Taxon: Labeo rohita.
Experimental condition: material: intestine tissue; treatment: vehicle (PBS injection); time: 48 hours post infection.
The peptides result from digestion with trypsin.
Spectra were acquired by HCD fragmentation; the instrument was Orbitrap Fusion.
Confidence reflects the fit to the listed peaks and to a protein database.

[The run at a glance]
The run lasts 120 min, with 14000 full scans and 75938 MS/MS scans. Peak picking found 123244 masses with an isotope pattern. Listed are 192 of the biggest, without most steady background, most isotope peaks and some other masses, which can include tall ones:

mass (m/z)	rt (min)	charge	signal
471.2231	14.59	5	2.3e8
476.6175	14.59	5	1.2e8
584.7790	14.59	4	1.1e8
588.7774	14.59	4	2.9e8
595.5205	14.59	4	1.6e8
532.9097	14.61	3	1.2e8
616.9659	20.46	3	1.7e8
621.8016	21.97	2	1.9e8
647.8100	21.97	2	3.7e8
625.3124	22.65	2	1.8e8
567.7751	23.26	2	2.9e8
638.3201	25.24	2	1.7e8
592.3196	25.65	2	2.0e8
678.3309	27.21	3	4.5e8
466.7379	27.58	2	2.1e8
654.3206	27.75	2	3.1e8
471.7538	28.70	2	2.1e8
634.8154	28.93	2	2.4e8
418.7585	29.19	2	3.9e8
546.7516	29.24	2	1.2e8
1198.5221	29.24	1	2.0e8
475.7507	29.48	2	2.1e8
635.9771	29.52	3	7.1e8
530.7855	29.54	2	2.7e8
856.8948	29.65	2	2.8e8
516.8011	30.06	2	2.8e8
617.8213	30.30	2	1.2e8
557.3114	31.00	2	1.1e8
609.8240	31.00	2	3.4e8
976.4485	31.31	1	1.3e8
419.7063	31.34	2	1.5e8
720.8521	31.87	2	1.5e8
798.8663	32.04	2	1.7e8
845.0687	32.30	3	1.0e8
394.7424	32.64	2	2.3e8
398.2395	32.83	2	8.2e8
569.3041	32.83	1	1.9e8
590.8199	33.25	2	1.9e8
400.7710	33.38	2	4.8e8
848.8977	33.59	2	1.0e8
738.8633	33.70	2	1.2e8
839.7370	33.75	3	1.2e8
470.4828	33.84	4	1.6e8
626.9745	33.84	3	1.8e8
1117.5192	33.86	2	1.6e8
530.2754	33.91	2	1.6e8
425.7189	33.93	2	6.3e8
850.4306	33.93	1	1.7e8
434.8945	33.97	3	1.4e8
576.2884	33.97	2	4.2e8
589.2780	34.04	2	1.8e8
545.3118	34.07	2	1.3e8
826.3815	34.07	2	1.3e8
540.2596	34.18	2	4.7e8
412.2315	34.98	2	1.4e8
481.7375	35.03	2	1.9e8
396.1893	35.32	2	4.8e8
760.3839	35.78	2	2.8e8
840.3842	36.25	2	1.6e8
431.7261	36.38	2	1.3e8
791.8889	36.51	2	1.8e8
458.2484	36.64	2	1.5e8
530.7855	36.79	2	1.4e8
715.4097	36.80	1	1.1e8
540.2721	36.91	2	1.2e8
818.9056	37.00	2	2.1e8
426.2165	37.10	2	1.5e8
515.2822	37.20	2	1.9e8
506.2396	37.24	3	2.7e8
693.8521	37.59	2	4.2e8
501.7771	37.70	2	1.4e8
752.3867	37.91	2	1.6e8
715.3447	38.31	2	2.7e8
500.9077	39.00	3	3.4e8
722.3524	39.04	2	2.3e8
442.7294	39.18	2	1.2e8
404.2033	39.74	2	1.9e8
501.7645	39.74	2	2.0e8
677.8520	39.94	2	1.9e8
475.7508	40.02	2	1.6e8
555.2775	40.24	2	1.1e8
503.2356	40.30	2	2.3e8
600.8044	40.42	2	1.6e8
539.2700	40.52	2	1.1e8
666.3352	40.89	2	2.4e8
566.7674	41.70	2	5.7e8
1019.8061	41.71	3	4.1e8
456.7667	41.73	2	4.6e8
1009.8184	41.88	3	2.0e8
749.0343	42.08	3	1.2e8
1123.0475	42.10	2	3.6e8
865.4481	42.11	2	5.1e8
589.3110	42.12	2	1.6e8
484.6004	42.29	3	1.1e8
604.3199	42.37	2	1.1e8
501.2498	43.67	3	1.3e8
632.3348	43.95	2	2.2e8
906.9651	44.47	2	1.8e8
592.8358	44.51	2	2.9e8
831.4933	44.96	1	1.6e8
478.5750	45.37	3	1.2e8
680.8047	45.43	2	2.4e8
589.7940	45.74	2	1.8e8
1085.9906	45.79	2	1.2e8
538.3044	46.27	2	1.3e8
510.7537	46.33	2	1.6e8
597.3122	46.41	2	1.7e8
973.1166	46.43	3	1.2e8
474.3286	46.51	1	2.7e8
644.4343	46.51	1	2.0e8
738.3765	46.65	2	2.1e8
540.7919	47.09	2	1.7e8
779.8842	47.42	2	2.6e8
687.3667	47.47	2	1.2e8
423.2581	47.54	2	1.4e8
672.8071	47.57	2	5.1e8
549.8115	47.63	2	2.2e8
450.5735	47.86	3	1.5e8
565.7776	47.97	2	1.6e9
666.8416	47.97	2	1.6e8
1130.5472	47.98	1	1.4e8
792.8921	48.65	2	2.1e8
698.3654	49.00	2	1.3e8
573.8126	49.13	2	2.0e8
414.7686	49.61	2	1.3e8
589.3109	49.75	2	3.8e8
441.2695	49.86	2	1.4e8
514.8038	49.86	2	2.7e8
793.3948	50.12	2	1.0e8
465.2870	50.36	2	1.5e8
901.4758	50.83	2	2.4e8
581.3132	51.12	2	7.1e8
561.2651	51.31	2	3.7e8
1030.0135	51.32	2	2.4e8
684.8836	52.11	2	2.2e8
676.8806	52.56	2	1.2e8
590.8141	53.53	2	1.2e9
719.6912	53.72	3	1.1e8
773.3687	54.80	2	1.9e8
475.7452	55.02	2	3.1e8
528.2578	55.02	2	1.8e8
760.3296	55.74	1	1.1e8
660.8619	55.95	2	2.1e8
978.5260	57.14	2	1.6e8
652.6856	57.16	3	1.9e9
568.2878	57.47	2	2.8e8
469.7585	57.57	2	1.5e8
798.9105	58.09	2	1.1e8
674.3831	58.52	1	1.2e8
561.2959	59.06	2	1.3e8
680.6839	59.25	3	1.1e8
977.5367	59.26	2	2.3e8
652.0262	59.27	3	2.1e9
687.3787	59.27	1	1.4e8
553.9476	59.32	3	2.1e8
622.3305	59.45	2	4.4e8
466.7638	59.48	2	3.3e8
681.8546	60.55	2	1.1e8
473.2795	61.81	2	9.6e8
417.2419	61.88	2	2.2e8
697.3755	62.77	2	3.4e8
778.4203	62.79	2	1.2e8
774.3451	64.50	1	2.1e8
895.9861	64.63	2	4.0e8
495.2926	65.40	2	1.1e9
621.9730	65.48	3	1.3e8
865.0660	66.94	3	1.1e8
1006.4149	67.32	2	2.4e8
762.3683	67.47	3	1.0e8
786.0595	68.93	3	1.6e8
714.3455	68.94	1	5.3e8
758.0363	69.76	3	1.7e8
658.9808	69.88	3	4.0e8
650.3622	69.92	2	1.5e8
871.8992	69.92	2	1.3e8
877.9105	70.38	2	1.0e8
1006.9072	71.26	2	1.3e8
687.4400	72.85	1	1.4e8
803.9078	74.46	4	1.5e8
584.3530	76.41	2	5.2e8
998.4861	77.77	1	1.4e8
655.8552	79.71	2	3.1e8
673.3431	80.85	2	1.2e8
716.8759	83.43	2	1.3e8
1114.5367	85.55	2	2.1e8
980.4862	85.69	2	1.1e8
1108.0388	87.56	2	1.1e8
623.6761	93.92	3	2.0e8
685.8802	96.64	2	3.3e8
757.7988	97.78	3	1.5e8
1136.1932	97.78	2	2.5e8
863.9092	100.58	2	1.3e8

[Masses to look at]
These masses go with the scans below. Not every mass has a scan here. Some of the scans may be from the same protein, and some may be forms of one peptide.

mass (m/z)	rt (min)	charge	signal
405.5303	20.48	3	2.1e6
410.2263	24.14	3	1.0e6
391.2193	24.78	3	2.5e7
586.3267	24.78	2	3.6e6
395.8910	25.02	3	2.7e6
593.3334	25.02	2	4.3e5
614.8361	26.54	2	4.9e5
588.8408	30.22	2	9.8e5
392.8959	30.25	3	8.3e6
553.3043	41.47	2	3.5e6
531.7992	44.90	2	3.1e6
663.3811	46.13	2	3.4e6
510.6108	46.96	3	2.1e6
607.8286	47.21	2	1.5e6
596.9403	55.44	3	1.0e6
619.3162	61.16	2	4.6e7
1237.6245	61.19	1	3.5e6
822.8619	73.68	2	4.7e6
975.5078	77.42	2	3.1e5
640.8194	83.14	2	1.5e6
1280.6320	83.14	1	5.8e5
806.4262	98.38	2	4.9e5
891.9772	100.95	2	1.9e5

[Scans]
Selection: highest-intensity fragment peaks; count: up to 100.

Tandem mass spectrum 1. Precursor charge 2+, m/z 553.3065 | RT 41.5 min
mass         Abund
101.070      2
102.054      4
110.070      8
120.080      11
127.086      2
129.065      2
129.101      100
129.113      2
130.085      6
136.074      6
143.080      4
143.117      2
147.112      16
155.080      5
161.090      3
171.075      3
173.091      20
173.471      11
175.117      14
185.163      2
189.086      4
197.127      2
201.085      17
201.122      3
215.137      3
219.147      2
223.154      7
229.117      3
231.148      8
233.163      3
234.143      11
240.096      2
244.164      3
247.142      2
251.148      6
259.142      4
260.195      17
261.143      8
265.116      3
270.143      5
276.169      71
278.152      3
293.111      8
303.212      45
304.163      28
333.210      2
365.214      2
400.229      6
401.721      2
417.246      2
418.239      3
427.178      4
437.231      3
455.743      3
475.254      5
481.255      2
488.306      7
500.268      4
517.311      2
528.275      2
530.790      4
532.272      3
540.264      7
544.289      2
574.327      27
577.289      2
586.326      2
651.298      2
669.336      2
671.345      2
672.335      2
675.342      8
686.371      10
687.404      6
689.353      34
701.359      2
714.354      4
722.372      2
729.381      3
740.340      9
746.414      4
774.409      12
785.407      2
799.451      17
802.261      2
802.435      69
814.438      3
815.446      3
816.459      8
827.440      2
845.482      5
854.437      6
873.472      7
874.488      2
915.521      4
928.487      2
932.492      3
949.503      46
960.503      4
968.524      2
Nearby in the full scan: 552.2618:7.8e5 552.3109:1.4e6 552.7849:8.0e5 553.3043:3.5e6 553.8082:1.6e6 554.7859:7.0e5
Rank 1: [+43.0058]-IFLDGVDKR, 85%; or other, 15%
Source protein: a variant or close relative of ADP ATP translocase 2 (ROHU_032332, A0A498LHT6)
Ion assignments:
a1: 129.101
a2: 276.169
y7: 802.435
y8: 949.503
y2: 303.212
y6: 689.353
b2: 304.163
y5: 574.327
y1: 175.117
imm(F): 120.080
y3-H2O: 400.229
y8++: 475.254
internal LD: 229.117
b4: 532.272
internal LD-CO: 201.122
y3: 418.239
precursor-H2O++: 544.289
b3: 417.246
y7++: 401.721
y7-NH3: 785.407
y6-H2O: 671.345
imm(R): 129.113

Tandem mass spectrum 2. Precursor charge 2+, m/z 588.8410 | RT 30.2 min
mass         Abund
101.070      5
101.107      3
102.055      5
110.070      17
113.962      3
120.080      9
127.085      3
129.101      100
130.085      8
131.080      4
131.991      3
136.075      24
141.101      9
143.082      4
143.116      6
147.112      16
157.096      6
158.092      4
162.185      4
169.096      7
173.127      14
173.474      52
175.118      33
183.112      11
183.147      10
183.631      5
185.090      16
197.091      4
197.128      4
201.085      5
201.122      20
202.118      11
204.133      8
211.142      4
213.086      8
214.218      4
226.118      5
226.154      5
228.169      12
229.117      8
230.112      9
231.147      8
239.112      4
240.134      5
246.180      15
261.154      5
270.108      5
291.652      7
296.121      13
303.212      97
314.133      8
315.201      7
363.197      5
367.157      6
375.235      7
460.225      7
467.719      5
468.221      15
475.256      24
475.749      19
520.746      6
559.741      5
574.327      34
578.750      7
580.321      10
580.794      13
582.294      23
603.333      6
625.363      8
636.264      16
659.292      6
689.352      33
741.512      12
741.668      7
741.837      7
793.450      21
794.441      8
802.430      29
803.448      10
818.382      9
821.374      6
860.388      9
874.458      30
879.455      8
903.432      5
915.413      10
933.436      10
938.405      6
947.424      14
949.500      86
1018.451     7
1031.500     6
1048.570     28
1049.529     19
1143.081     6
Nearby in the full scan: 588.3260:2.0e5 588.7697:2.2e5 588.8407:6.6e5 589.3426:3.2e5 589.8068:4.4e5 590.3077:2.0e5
Rank 1: KVFLDGVDKR, 99%
Source protein: ADP ATP translocase 2 (ROHU_032332, A0A498LHT6)
Ion assignments:
y2: 303.212
y8: 949.500
y5: 574.327
y1: 175.118
y6: 689.352
b8: 874.458
y7: 802.430
y9: 1048.570
y8++: 475.256
b2: 228.169
precursor-NH3++: 580.321
imm(F): 120.080
b3: 375.235
y1-NH3: 158.092
b2-NH3: 211.142
a1: 101.107

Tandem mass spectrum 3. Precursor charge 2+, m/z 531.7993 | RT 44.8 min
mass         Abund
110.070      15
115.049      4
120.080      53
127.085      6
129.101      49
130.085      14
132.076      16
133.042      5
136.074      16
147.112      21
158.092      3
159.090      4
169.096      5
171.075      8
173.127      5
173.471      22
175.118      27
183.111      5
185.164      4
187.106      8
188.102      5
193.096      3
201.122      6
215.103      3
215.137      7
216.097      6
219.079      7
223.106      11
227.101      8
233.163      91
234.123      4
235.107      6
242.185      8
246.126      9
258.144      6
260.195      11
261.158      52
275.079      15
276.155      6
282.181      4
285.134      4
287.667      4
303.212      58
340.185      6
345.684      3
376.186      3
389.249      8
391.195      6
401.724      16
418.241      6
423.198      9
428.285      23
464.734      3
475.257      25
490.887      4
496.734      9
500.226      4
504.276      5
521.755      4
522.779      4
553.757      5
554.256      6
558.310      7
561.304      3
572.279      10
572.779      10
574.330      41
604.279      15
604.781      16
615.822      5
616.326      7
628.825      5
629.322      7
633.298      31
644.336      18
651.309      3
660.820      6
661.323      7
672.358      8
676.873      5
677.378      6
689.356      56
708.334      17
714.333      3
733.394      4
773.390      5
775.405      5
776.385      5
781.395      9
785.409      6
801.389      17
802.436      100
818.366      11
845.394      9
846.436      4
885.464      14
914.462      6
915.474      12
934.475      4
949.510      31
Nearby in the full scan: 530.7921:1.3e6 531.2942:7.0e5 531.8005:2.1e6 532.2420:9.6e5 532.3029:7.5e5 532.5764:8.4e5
Compared with scan 1, the neutral mass is about 43.01 Da lighter. The peaks in common include scan 1's y2, y3, y5, y6, y7, y7++, y8 and y8++.
Rank 1: IFLDGVDKR, 99%
Source protein: a variant or close relative of ADP ATP translocase 2 (ROHU_032332, A0A498LHT6)
Ion assignments:
y7: 802.436
a2: 233.163
y2: 303.212
y6: 689.356
imm(F): 120.080
b2: 261.158
y5: 574.330
y8: 949.510
y1: 175.118
y8++: 475.257
y7++: 401.724
internal VD-CO: 187.106
y7-NH3: 785.409
y3: 418.241
y5++: 287.667
internal FLD: 376.186
internal VD: 215.103
y1-NH3: 158.092

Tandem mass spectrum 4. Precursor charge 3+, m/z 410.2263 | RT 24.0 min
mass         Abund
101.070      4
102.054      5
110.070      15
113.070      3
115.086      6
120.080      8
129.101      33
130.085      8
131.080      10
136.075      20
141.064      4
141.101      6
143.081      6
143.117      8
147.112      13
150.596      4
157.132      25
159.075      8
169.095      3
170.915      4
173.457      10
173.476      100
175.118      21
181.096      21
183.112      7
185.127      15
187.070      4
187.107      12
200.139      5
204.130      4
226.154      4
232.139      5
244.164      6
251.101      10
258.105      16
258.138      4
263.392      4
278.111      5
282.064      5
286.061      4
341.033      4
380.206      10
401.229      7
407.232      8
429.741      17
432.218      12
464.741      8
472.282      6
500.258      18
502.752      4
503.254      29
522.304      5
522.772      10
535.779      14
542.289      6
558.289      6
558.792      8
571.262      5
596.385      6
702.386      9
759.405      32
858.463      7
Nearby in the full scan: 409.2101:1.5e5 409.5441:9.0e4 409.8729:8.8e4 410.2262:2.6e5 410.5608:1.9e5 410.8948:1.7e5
Rank 1: LAADIGKGAAE[+57.0215]R, 55%; or LAADIGK[+57.0215]GAAER, 10%; or other, 35%
Source protein: a variant or close relative of ADP ATP translocase 2 (ROHU_032332, A0A498LHT6), if the peptide is right
Ion assignments, taking the likeliest candidate:
y4: 503.254
a2: 157.132
y2++: 181.096
y1: 175.118
y8++: 429.741
internal AAD: 258.105
b2: 185.127
y3: 432.218
y10++: 522.772
y11++ iso1: 558.792
y11++: 558.289

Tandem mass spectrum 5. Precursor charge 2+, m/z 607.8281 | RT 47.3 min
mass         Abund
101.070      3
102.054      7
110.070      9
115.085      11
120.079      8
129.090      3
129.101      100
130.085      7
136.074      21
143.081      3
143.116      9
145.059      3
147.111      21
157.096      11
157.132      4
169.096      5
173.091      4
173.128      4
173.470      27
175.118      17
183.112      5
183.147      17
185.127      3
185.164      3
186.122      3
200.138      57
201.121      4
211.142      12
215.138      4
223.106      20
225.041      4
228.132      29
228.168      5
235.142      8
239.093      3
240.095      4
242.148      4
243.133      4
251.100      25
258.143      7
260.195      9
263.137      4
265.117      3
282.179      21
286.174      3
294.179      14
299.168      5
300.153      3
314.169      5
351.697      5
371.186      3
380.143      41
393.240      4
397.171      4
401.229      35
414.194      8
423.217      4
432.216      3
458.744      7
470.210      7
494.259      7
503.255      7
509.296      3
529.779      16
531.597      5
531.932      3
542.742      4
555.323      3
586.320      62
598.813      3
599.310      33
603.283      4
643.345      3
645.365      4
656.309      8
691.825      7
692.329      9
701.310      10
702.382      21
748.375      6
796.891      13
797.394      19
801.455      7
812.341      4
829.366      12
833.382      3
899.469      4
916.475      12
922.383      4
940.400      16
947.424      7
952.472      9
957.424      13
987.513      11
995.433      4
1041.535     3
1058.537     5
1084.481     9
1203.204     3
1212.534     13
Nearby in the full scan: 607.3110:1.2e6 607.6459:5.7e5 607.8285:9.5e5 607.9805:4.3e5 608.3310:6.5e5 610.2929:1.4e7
Rank 1: [+43.0058]-LAADIGKGAAER, 75%; or other, 25%
Source protein: a variant or close relative of ADP ATP translocase 2 (ROHU_032332, A0A498LHT6), if the peptide is right
Ion assignments:
a1: 129.101
a2: 200.138
y8++: 401.229
precursor-NH3++: 599.310
b2: 228.132
y1: 175.118
y11++: 529.779
y9: 916.475
b1: 157.096
y10: 987.513
b4: 414.194
y8: 801.455
y10++: 494.259
y9++: 458.744
y5: 503.255
imm(E): 102.054
b3: 299.168
internal AADI: 371.186
y11-NH3: 1041.535
precursor-H2O++: 598.813
internal ADI: 300.153

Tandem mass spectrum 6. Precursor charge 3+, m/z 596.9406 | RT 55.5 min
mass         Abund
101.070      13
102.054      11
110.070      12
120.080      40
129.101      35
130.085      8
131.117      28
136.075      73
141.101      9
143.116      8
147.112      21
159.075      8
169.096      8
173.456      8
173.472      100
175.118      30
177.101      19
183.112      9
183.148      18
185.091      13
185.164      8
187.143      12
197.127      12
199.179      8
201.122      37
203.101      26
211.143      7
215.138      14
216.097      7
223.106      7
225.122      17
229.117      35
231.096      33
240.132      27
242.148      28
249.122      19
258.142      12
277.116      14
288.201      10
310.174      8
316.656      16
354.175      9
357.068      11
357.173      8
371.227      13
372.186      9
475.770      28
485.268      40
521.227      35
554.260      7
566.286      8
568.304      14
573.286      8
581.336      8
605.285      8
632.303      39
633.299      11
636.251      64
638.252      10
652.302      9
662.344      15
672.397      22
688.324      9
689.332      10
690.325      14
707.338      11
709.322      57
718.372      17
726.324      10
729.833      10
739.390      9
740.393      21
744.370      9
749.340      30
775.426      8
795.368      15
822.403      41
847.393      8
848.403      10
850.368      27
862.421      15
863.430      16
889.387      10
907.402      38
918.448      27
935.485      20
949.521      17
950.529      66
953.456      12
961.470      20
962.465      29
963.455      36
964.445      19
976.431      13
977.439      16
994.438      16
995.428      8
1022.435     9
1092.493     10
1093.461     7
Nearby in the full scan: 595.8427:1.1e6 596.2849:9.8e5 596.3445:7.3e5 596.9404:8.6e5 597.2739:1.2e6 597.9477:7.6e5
Rank 1: KGADIM[+15.9949]YSGTIDC[+57.0215]WR, 99%
Source protein: ADP ATP translocase 2 (ROHU_032332, A0A498LHT6)
Ion assignments:
imm(Y): 136.075
y4: 636.251
y11++: 709.322
b5: 485.268
b3-H2O++: 120.080
b6: 632.303
y7: 907.402
y3: 521.227
y5: 749.340
y1: 175.118
b3-NH3: 240.132
b6++: 316.656
y8: 994.438
b7: 795.368
b6-CH4SO: 568.304
y8-H2O: 976.431
y7-H2O: 889.387
b4-H2O: 354.175
b4: 372.186
b2-NH3: 169.096
internal GADI: 357.173

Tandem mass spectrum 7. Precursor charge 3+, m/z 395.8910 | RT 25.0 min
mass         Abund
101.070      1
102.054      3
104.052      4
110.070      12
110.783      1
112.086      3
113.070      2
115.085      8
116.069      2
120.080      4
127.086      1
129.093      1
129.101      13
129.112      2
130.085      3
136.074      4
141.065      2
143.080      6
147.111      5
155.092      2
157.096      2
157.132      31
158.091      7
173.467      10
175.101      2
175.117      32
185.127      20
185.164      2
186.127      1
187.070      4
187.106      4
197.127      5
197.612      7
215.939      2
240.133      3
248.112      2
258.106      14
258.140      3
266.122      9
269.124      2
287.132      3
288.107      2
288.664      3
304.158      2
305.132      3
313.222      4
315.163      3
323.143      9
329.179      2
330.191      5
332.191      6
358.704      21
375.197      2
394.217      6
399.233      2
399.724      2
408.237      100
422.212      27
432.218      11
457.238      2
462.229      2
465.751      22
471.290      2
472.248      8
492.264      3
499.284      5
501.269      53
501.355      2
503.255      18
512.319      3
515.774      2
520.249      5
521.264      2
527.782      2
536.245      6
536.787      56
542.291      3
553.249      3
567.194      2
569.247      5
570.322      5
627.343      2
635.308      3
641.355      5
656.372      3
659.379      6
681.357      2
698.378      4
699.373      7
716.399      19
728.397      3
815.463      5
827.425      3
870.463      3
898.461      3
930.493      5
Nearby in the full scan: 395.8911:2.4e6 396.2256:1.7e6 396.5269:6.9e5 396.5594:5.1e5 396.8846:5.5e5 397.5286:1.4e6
Rank 1: LAADVGKGVAER, 99%
Source protein: a variant or close relative of ADP ATP translocase 2 (ROHU_032332, A0A498LHT6)
Ion assignments:
y8++: 408.237
y11++: 536.787
y10++: 501.269
y1: 175.117
a2: 157.132
y9++: 465.751
y7++: 358.704
b2: 185.127
y7: 716.399
internal AAD: 258.106
internal VG-CO: 129.101
internal AA-CO: 115.085
y7-NH3: 699.373
y1-NH3: 158.091
y6: 659.379
internal AA: 143.080
y6++: 330.191
y8: 815.463
y9: 930.493
internal AD: 187.070
imm(E): 102.054
y2-NH3: 287.132
imm(R-NH3): 112.086
y10-H2O++: 492.264
internal VG: 157.096
y2: 304.158
imm(R): 129.112
y4-NH3: 457.238
y8-NH3++: 399.724
y3: 375.197
y11-H2O++: 527.782
y8-H2O++: 399.233

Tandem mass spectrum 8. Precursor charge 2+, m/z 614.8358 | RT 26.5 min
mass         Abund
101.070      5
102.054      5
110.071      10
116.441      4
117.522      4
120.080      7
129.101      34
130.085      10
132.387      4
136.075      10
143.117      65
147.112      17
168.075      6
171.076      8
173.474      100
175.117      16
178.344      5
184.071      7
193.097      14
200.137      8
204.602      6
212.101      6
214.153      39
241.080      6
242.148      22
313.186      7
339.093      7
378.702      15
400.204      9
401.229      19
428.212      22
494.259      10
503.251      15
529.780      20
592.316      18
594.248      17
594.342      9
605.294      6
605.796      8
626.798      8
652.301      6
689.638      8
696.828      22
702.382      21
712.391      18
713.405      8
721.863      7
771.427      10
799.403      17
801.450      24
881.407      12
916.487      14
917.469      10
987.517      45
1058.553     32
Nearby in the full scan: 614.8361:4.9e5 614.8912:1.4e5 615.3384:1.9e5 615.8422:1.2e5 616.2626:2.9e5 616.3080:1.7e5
Rank 1: [+57.0215]-LAADIGKGAAER, 80%; or other, 20%
Source protein: a variant or close relative of ADP ATP translocase 2 (ROHU_032332, A0A498LHT6), if the peptide is right
Ion assignments:
a1: 143.117
y10: 987.517
a2: 214.153
y11: 1058.553
y8: 801.450
b4: 428.212
b2: 242.148
y11++: 529.780
y8++: 401.229
y1: 175.117
y5: 503.251
y9: 916.487
y10++: 494.259
b3: 313.186
imm(E): 102.054

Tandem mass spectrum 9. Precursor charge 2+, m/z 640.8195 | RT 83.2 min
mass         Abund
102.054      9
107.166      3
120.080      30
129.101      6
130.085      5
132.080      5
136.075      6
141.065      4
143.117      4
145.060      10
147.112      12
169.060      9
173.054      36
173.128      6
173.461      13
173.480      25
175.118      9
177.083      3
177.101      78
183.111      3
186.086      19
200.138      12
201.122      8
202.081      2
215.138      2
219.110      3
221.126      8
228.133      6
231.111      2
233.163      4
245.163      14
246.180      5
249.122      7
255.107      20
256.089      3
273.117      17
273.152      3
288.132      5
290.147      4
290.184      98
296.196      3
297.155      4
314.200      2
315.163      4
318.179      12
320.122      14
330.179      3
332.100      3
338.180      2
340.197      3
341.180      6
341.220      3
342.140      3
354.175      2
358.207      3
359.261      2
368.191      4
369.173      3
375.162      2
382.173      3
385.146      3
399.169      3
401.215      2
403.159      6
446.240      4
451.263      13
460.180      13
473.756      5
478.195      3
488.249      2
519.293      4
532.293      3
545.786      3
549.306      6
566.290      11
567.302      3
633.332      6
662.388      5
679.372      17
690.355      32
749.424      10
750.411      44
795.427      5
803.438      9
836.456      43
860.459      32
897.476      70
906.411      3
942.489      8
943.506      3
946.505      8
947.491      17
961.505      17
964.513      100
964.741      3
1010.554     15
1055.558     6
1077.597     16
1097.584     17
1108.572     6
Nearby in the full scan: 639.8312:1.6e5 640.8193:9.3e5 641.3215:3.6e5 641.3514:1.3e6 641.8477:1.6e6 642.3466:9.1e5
Rank 1: [+43.0058]-EFTGLGNC[+57.0215]LVK, 90%
Source protein: ADP ATP translocase 2 (ROHU_032332, A0A498LHT6)
Ion assignments:
b1: 173.054
y6: 690.355
y8: 860.459
imm(F): 120.080
y9: 961.505
b2: 320.122
b4-H2O: 460.180
y1: 147.112
a1: 145.060
imm(E): 102.054
y7: 803.438
y10: 1108.572
b3-H2O: 403.159
y1-H2O: 129.101
internal GLG: 228.133
y5: 633.332
y1-NH3: 130.085
y2: 246.180
y4: 519.293
y10-H2O++: 545.786
internal GNC[+57.0215]: 332.100
y3: 359.261

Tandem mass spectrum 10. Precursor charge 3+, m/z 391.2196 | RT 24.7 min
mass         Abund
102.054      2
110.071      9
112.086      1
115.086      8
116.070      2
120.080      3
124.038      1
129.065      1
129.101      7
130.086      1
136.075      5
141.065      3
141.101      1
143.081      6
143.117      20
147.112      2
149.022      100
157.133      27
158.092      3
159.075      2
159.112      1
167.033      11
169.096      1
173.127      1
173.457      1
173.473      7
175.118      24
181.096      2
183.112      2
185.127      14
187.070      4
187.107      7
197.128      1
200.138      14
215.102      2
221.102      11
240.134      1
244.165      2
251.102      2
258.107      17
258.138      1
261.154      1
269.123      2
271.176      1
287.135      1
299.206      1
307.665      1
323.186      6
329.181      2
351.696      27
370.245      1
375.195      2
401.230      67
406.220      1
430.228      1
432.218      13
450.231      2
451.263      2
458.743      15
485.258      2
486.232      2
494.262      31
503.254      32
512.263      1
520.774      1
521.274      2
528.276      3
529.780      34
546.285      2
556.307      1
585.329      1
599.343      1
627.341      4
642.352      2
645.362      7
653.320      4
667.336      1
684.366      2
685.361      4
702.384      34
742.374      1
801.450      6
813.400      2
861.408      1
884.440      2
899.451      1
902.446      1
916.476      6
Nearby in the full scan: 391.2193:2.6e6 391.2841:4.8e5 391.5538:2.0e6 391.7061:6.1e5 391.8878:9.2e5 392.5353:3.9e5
Rank 1: LAADIGKGAAER, 98%
Source protein: a variant or close relative of ADP ATP translocase 2 (ROHU_032332, A0A498LHT6)
Ion assignments:
y8++: 401.230
y11++: 529.780
y5: 503.254
y10++: 494.262
a2: 157.133
y1: 175.118
internal AAD: 258.107
y9++: 458.743
b2: 185.127
internal AA-CO: 115.086
y9: 916.476
y8: 801.450
internal AA: 143.081
internal AD: 187.070
y1-NH3: 158.092
y10-H2O++: 485.258
y9-NH3++: 450.231
imm(E): 102.054
y5-NH3: 486.232
internal AD-CO: 159.075
y3: 375.195
imm(R-NH3): 112.086
y2-NH3: 287.135
internal GA: 129.065
internal IGK: 299.206
y9-NH3: 899.451
y6-NH3++: 307.665
y11-H2O++: 520.774

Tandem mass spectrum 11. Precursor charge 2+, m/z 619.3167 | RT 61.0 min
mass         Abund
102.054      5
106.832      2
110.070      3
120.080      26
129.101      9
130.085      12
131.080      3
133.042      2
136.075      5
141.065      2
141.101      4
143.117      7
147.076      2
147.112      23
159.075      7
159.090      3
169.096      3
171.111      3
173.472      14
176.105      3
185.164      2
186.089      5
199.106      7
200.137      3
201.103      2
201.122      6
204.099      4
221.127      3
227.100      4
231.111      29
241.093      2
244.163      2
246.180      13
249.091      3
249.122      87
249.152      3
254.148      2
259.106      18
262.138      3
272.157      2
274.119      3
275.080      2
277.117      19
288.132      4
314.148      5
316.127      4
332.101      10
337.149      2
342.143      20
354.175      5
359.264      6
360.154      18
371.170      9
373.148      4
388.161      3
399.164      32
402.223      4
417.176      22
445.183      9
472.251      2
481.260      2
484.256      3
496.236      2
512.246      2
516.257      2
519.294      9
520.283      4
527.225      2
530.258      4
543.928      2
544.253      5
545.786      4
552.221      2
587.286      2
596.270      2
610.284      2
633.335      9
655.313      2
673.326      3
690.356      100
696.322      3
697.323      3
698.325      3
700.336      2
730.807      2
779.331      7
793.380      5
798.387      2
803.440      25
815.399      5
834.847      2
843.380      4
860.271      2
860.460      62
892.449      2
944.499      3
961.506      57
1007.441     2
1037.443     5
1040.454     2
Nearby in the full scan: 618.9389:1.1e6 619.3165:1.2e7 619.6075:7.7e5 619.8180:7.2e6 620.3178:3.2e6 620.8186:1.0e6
Against scan 9, this peptide measures about 43.01 Da lighter. Recurring here: that scan's y2, y3, y4, y5, y6, y7, y8 and y9. Moved by the same mass: that scan's b2 to 277.117.
Rank 1: EFTGLGNC[+57.0215]LVK, 99%
Source protein: ADP ATP translocase 2 (ROHU_032332, A0A498LHT6)
Ion assignments:
y6: 690.356
a2: 249.122
y8: 860.460
y9: 961.506
imm(F): 120.080
y7: 803.440
y1: 147.112
b4-H2O: 417.176
b2: 277.117
b2-H2O: 259.106
b3-H2O: 360.154
y2: 246.180
y1-NH3: 130.085
internal GNC[+57.0215]: 332.101
y1-H2O: 129.101
y5: 633.335
y4: 519.294
internal LGNC[+57.0215]: 445.183
internal TG: 159.075
internal GL-CO: 143.117
y3: 359.264
a1: 102.054
y7++: 402.223
b5-H2O: 530.258
y10-H2O++: 545.786
y6-NH3: 673.326
internal TG-CO: 131.080
internal NC[+57.0215]L: 388.161
internal C[+57.0215]L: 274.119
internal GL: 171.111
internal NC[+57.0215]: 275.080
internal TG-H2O: 141.065
y9++: 481.260
internal TGL: 272.157
imm(C(cam)): 133.042
y9-H2O++: 472.251
internal TGL-H2O: 254.148

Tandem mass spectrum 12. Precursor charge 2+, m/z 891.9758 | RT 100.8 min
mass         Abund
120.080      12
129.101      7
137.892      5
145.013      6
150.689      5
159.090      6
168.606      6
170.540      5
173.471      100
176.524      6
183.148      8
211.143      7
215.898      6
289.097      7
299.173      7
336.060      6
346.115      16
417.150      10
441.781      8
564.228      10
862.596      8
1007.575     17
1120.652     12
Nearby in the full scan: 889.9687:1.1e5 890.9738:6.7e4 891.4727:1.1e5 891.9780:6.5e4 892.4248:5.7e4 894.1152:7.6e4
Rank 1: [+43.0058]-GMGGAFVLVLYDELKK, 30%; or [+43.0058]-GMGGAFVLVLYDEIKK, 10%; or other, 60%
Source protein: ADP ATP translocase 2 (ROHU_032332, A0A498LHT6), if the peptide is right
Ion assignments, taking the likeliest candidate:
y8: 1007.575
b4: 346.115
imm(F): 120.080
y9: 1120.652
b5: 417.150
b6: 564.228
y1-H2O: 129.101
b3: 289.097

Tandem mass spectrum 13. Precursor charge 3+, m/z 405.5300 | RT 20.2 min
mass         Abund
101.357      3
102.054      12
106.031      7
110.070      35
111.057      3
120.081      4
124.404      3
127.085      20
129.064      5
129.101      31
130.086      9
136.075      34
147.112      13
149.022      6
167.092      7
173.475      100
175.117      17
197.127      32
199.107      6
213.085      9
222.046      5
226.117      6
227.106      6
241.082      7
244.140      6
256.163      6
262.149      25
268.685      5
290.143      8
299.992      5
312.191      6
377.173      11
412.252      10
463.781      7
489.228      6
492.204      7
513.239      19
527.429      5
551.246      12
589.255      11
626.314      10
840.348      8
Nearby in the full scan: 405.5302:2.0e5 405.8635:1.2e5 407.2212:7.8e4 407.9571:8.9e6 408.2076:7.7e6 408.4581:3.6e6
Rank 1: ISRPGDPDDSR, 99%
Source protein: Heterogeneous nuclear ribonucleo L-like isoform X3 (ROHU_015358, A0A498NP84)
Ion assignments:
y2: 262.149
y1: 175.117
y10++: 551.246
y3: 377.173
y5: 589.255
b6: 626.314
y8-H2O: 840.348
y4: 492.204
y2-H2O: 244.140

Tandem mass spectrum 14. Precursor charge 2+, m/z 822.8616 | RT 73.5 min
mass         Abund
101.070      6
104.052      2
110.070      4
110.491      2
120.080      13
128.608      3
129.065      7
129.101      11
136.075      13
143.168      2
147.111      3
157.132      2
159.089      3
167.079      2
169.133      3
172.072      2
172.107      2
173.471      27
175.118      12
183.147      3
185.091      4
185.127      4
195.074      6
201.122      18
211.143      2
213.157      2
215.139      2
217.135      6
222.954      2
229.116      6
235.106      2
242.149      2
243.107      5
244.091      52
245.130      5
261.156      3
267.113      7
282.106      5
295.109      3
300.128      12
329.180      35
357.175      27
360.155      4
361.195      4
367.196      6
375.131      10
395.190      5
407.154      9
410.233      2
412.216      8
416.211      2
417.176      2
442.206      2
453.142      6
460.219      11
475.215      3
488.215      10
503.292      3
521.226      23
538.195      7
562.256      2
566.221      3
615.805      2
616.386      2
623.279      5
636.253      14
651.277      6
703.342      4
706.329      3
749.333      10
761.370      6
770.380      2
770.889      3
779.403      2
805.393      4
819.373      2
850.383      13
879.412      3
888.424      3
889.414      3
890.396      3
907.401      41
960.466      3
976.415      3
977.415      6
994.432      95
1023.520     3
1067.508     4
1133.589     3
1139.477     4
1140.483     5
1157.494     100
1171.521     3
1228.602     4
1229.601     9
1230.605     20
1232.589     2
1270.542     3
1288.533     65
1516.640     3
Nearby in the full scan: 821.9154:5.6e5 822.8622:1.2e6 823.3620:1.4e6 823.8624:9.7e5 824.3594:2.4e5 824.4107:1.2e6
Relative to scan 6, the neutral mass is about 144.09 Da lighter. Shared peaks include that scan's y1, y3, y4, y5, y7 and y8. Shifted by that mass: scan 6's b6 to 488.215 (b5 here), b7 to 651.277 (b6 here).
Rank 1: GADIMYSGTIDC[+57.0215]WR, 99%
Source protein: ADP ATP translocase 2 (ROHU_032332, A0A498LHT6)
Ion assignments:
y9: 1157.494
y8: 994.432
y10: 1288.533
b3: 244.091
y7: 907.401
a4: 329.180
b4: 357.175
y3: 521.226
internal DI-CO: 201.122
y4: 636.253
imm(Y): 136.075
y6: 850.383
y1: 175.118
a5: 460.219
b5: 488.215
y5: 749.333
b2: 129.065
internal MY-CO: 267.113
a2: 101.070
internal IM-CO: 217.135
y8-NH3: 977.415
internal DI: 229.116
b6: 651.277
y9-H2O iso1: 1140.483
internal IM: 245.130
a6: 623.279
y2: 361.195
internal DIM: 360.155
y9-H2O: 1139.477
y8-H2O: 976.415
imm(W): 159.089
y12: 1516.640
internal MY: 295.109
internal TI: 215.139
imm(M): 104.052

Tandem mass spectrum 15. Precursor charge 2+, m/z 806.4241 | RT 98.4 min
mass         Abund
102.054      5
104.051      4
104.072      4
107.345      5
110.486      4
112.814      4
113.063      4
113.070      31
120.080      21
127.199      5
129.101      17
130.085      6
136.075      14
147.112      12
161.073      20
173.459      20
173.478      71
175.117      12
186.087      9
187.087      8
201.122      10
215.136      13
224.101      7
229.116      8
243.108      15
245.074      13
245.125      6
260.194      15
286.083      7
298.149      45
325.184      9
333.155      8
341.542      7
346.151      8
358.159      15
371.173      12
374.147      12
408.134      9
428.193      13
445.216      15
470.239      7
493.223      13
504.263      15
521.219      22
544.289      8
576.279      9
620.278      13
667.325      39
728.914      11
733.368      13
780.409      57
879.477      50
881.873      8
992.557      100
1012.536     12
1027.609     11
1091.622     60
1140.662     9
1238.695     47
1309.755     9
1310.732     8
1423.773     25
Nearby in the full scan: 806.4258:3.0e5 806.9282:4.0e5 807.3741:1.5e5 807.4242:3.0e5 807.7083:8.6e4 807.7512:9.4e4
Rank 1: GMGGAFVLVLYDELK, 70%; or GMGGAFVLVLYDEIK, 30%
Source protein: ADP ATP translocase 2 (ROHU_032332, A0A498LHT6)
Ion assignments, taking the likeliest candidate:
y8: 992.557
y9: 1091.622
y6: 780.409
y7: 879.477
y10: 1238.695
y5: 667.325
y13: 1423.773
b6: 521.219
imm(F): 120.080
a2: 161.073
y1-H2O: 129.101
y4: 504.263
internal DEL: 358.159
y2: 260.194
imm(Y): 136.075
internal DE: 245.074
a6: 493.223
b7: 620.278
b8: 733.368
b5: 374.147
y1: 147.112
internal YDE: 408.134
internal GGA: 186.087
internal GGAF: 333.155
a5: 346.151
y1-NH3: 130.085
imm(E): 102.054
imm(M): 104.051

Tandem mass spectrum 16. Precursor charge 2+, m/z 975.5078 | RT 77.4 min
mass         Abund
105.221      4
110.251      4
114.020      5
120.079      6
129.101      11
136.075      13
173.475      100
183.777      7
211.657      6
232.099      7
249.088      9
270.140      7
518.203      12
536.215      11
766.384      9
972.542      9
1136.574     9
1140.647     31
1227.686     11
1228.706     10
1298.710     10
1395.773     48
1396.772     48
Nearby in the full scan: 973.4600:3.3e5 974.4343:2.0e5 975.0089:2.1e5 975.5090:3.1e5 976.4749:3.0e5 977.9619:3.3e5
Rank 1: no peptide assigned

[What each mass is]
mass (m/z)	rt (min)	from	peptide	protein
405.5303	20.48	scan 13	ISRPGDPDDSR	Heterogeneous nuclear ribonucleo L-like isoform X3 (A0A498NP84)
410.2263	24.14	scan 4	LAADIGKGAAE[+57.0215]R (uncertain)	a variant or close relative of ADP ATP translocase 2 (A0A498LHT6), if the peptide is right
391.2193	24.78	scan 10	LAADIGKGAAER	a variant or close relative of ADP ATP translocase 2 (A0A498LHT6)
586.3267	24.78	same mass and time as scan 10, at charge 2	LAADIGKGAAER	a variant or close relative of ADP ATP translocase 2 (A0A498LHT6)
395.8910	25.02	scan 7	LAADVGKGVAER	a variant or close relative of ADP ATP translocase 2 (A0A498LHT6)
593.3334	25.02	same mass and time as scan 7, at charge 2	LAADVGKGVAER	a variant or close relative of ADP ATP translocase 2 (A0A498LHT6)
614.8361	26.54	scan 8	[+57.0215]-LAADIGKGAAER (uncertain)	a variant or close relative of ADP ATP translocase 2 (A0A498LHT6), if the peptide is right
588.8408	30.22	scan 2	KVFLDGVDKR	ADP ATP translocase 2 (A0A498LHT6)
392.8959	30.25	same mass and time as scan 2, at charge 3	KVFLDGVDKR	ADP ATP translocase 2 (A0A498LHT6)
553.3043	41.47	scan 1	[+43.0058]-IFLDGVDKR	a variant or close relative of ADP ATP translocase 2 (A0A498LHT6)
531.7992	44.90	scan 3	IFLDGVDKR	a variant or close relative of ADP ATP translocase 2 (A0A498LHT6)
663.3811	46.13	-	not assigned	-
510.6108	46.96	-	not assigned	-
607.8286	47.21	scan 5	[+43.0058]-LAADIGKGAAER (uncertain)	a variant or close relative of ADP ATP translocase 2 (A0A498LHT6), if the peptide is right
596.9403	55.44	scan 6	KGADIM[+15.9949]YSGTIDC[+57.0215]WR	ADP ATP translocase 2 (A0A498LHT6)
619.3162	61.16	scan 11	EFTGLGNC[+57.0215]LVK	ADP ATP translocase 2 (A0A498LHT6)
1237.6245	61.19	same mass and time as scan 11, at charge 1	EFTGLGNC[+57.0215]LVK	ADP ATP translocase 2 (A0A498LHT6)
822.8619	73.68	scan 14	GADIMYSGTIDC[+57.0215]WR	ADP ATP translocase 2 (A0A498LHT6)
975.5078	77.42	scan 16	not assigned	-
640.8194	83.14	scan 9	[+43.0058]-EFTGLGNC[+57.0215]LVK	ADP ATP translocase 2 (A0A498LHT6)
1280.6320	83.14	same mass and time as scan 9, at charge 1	[+43.0058]-EFTGLGNC[+57.0215]LVK	ADP ATP translocase 2 (A0A498LHT6)
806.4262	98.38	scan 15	GMGGAFVLVLYDELK (I or L uncertain)	ADP ATP translocase 2 (A0A498LHT6)
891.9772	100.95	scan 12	[+43.0058]-GMGGAFVLVLYDELKK (only a guess)	ADP ATP translocase 2 (A0A498LHT6), if the peptide is right

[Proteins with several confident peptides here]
- Scans 1, 2, 3, 6, 7, 9, 10, 11, 14 and 15: 8 peptides of ADP ATP translocase 2 (ROHU_032332, A0A498LHT6) or of its close relatives. Scans 4, 5, 8 and 12 may belong here too.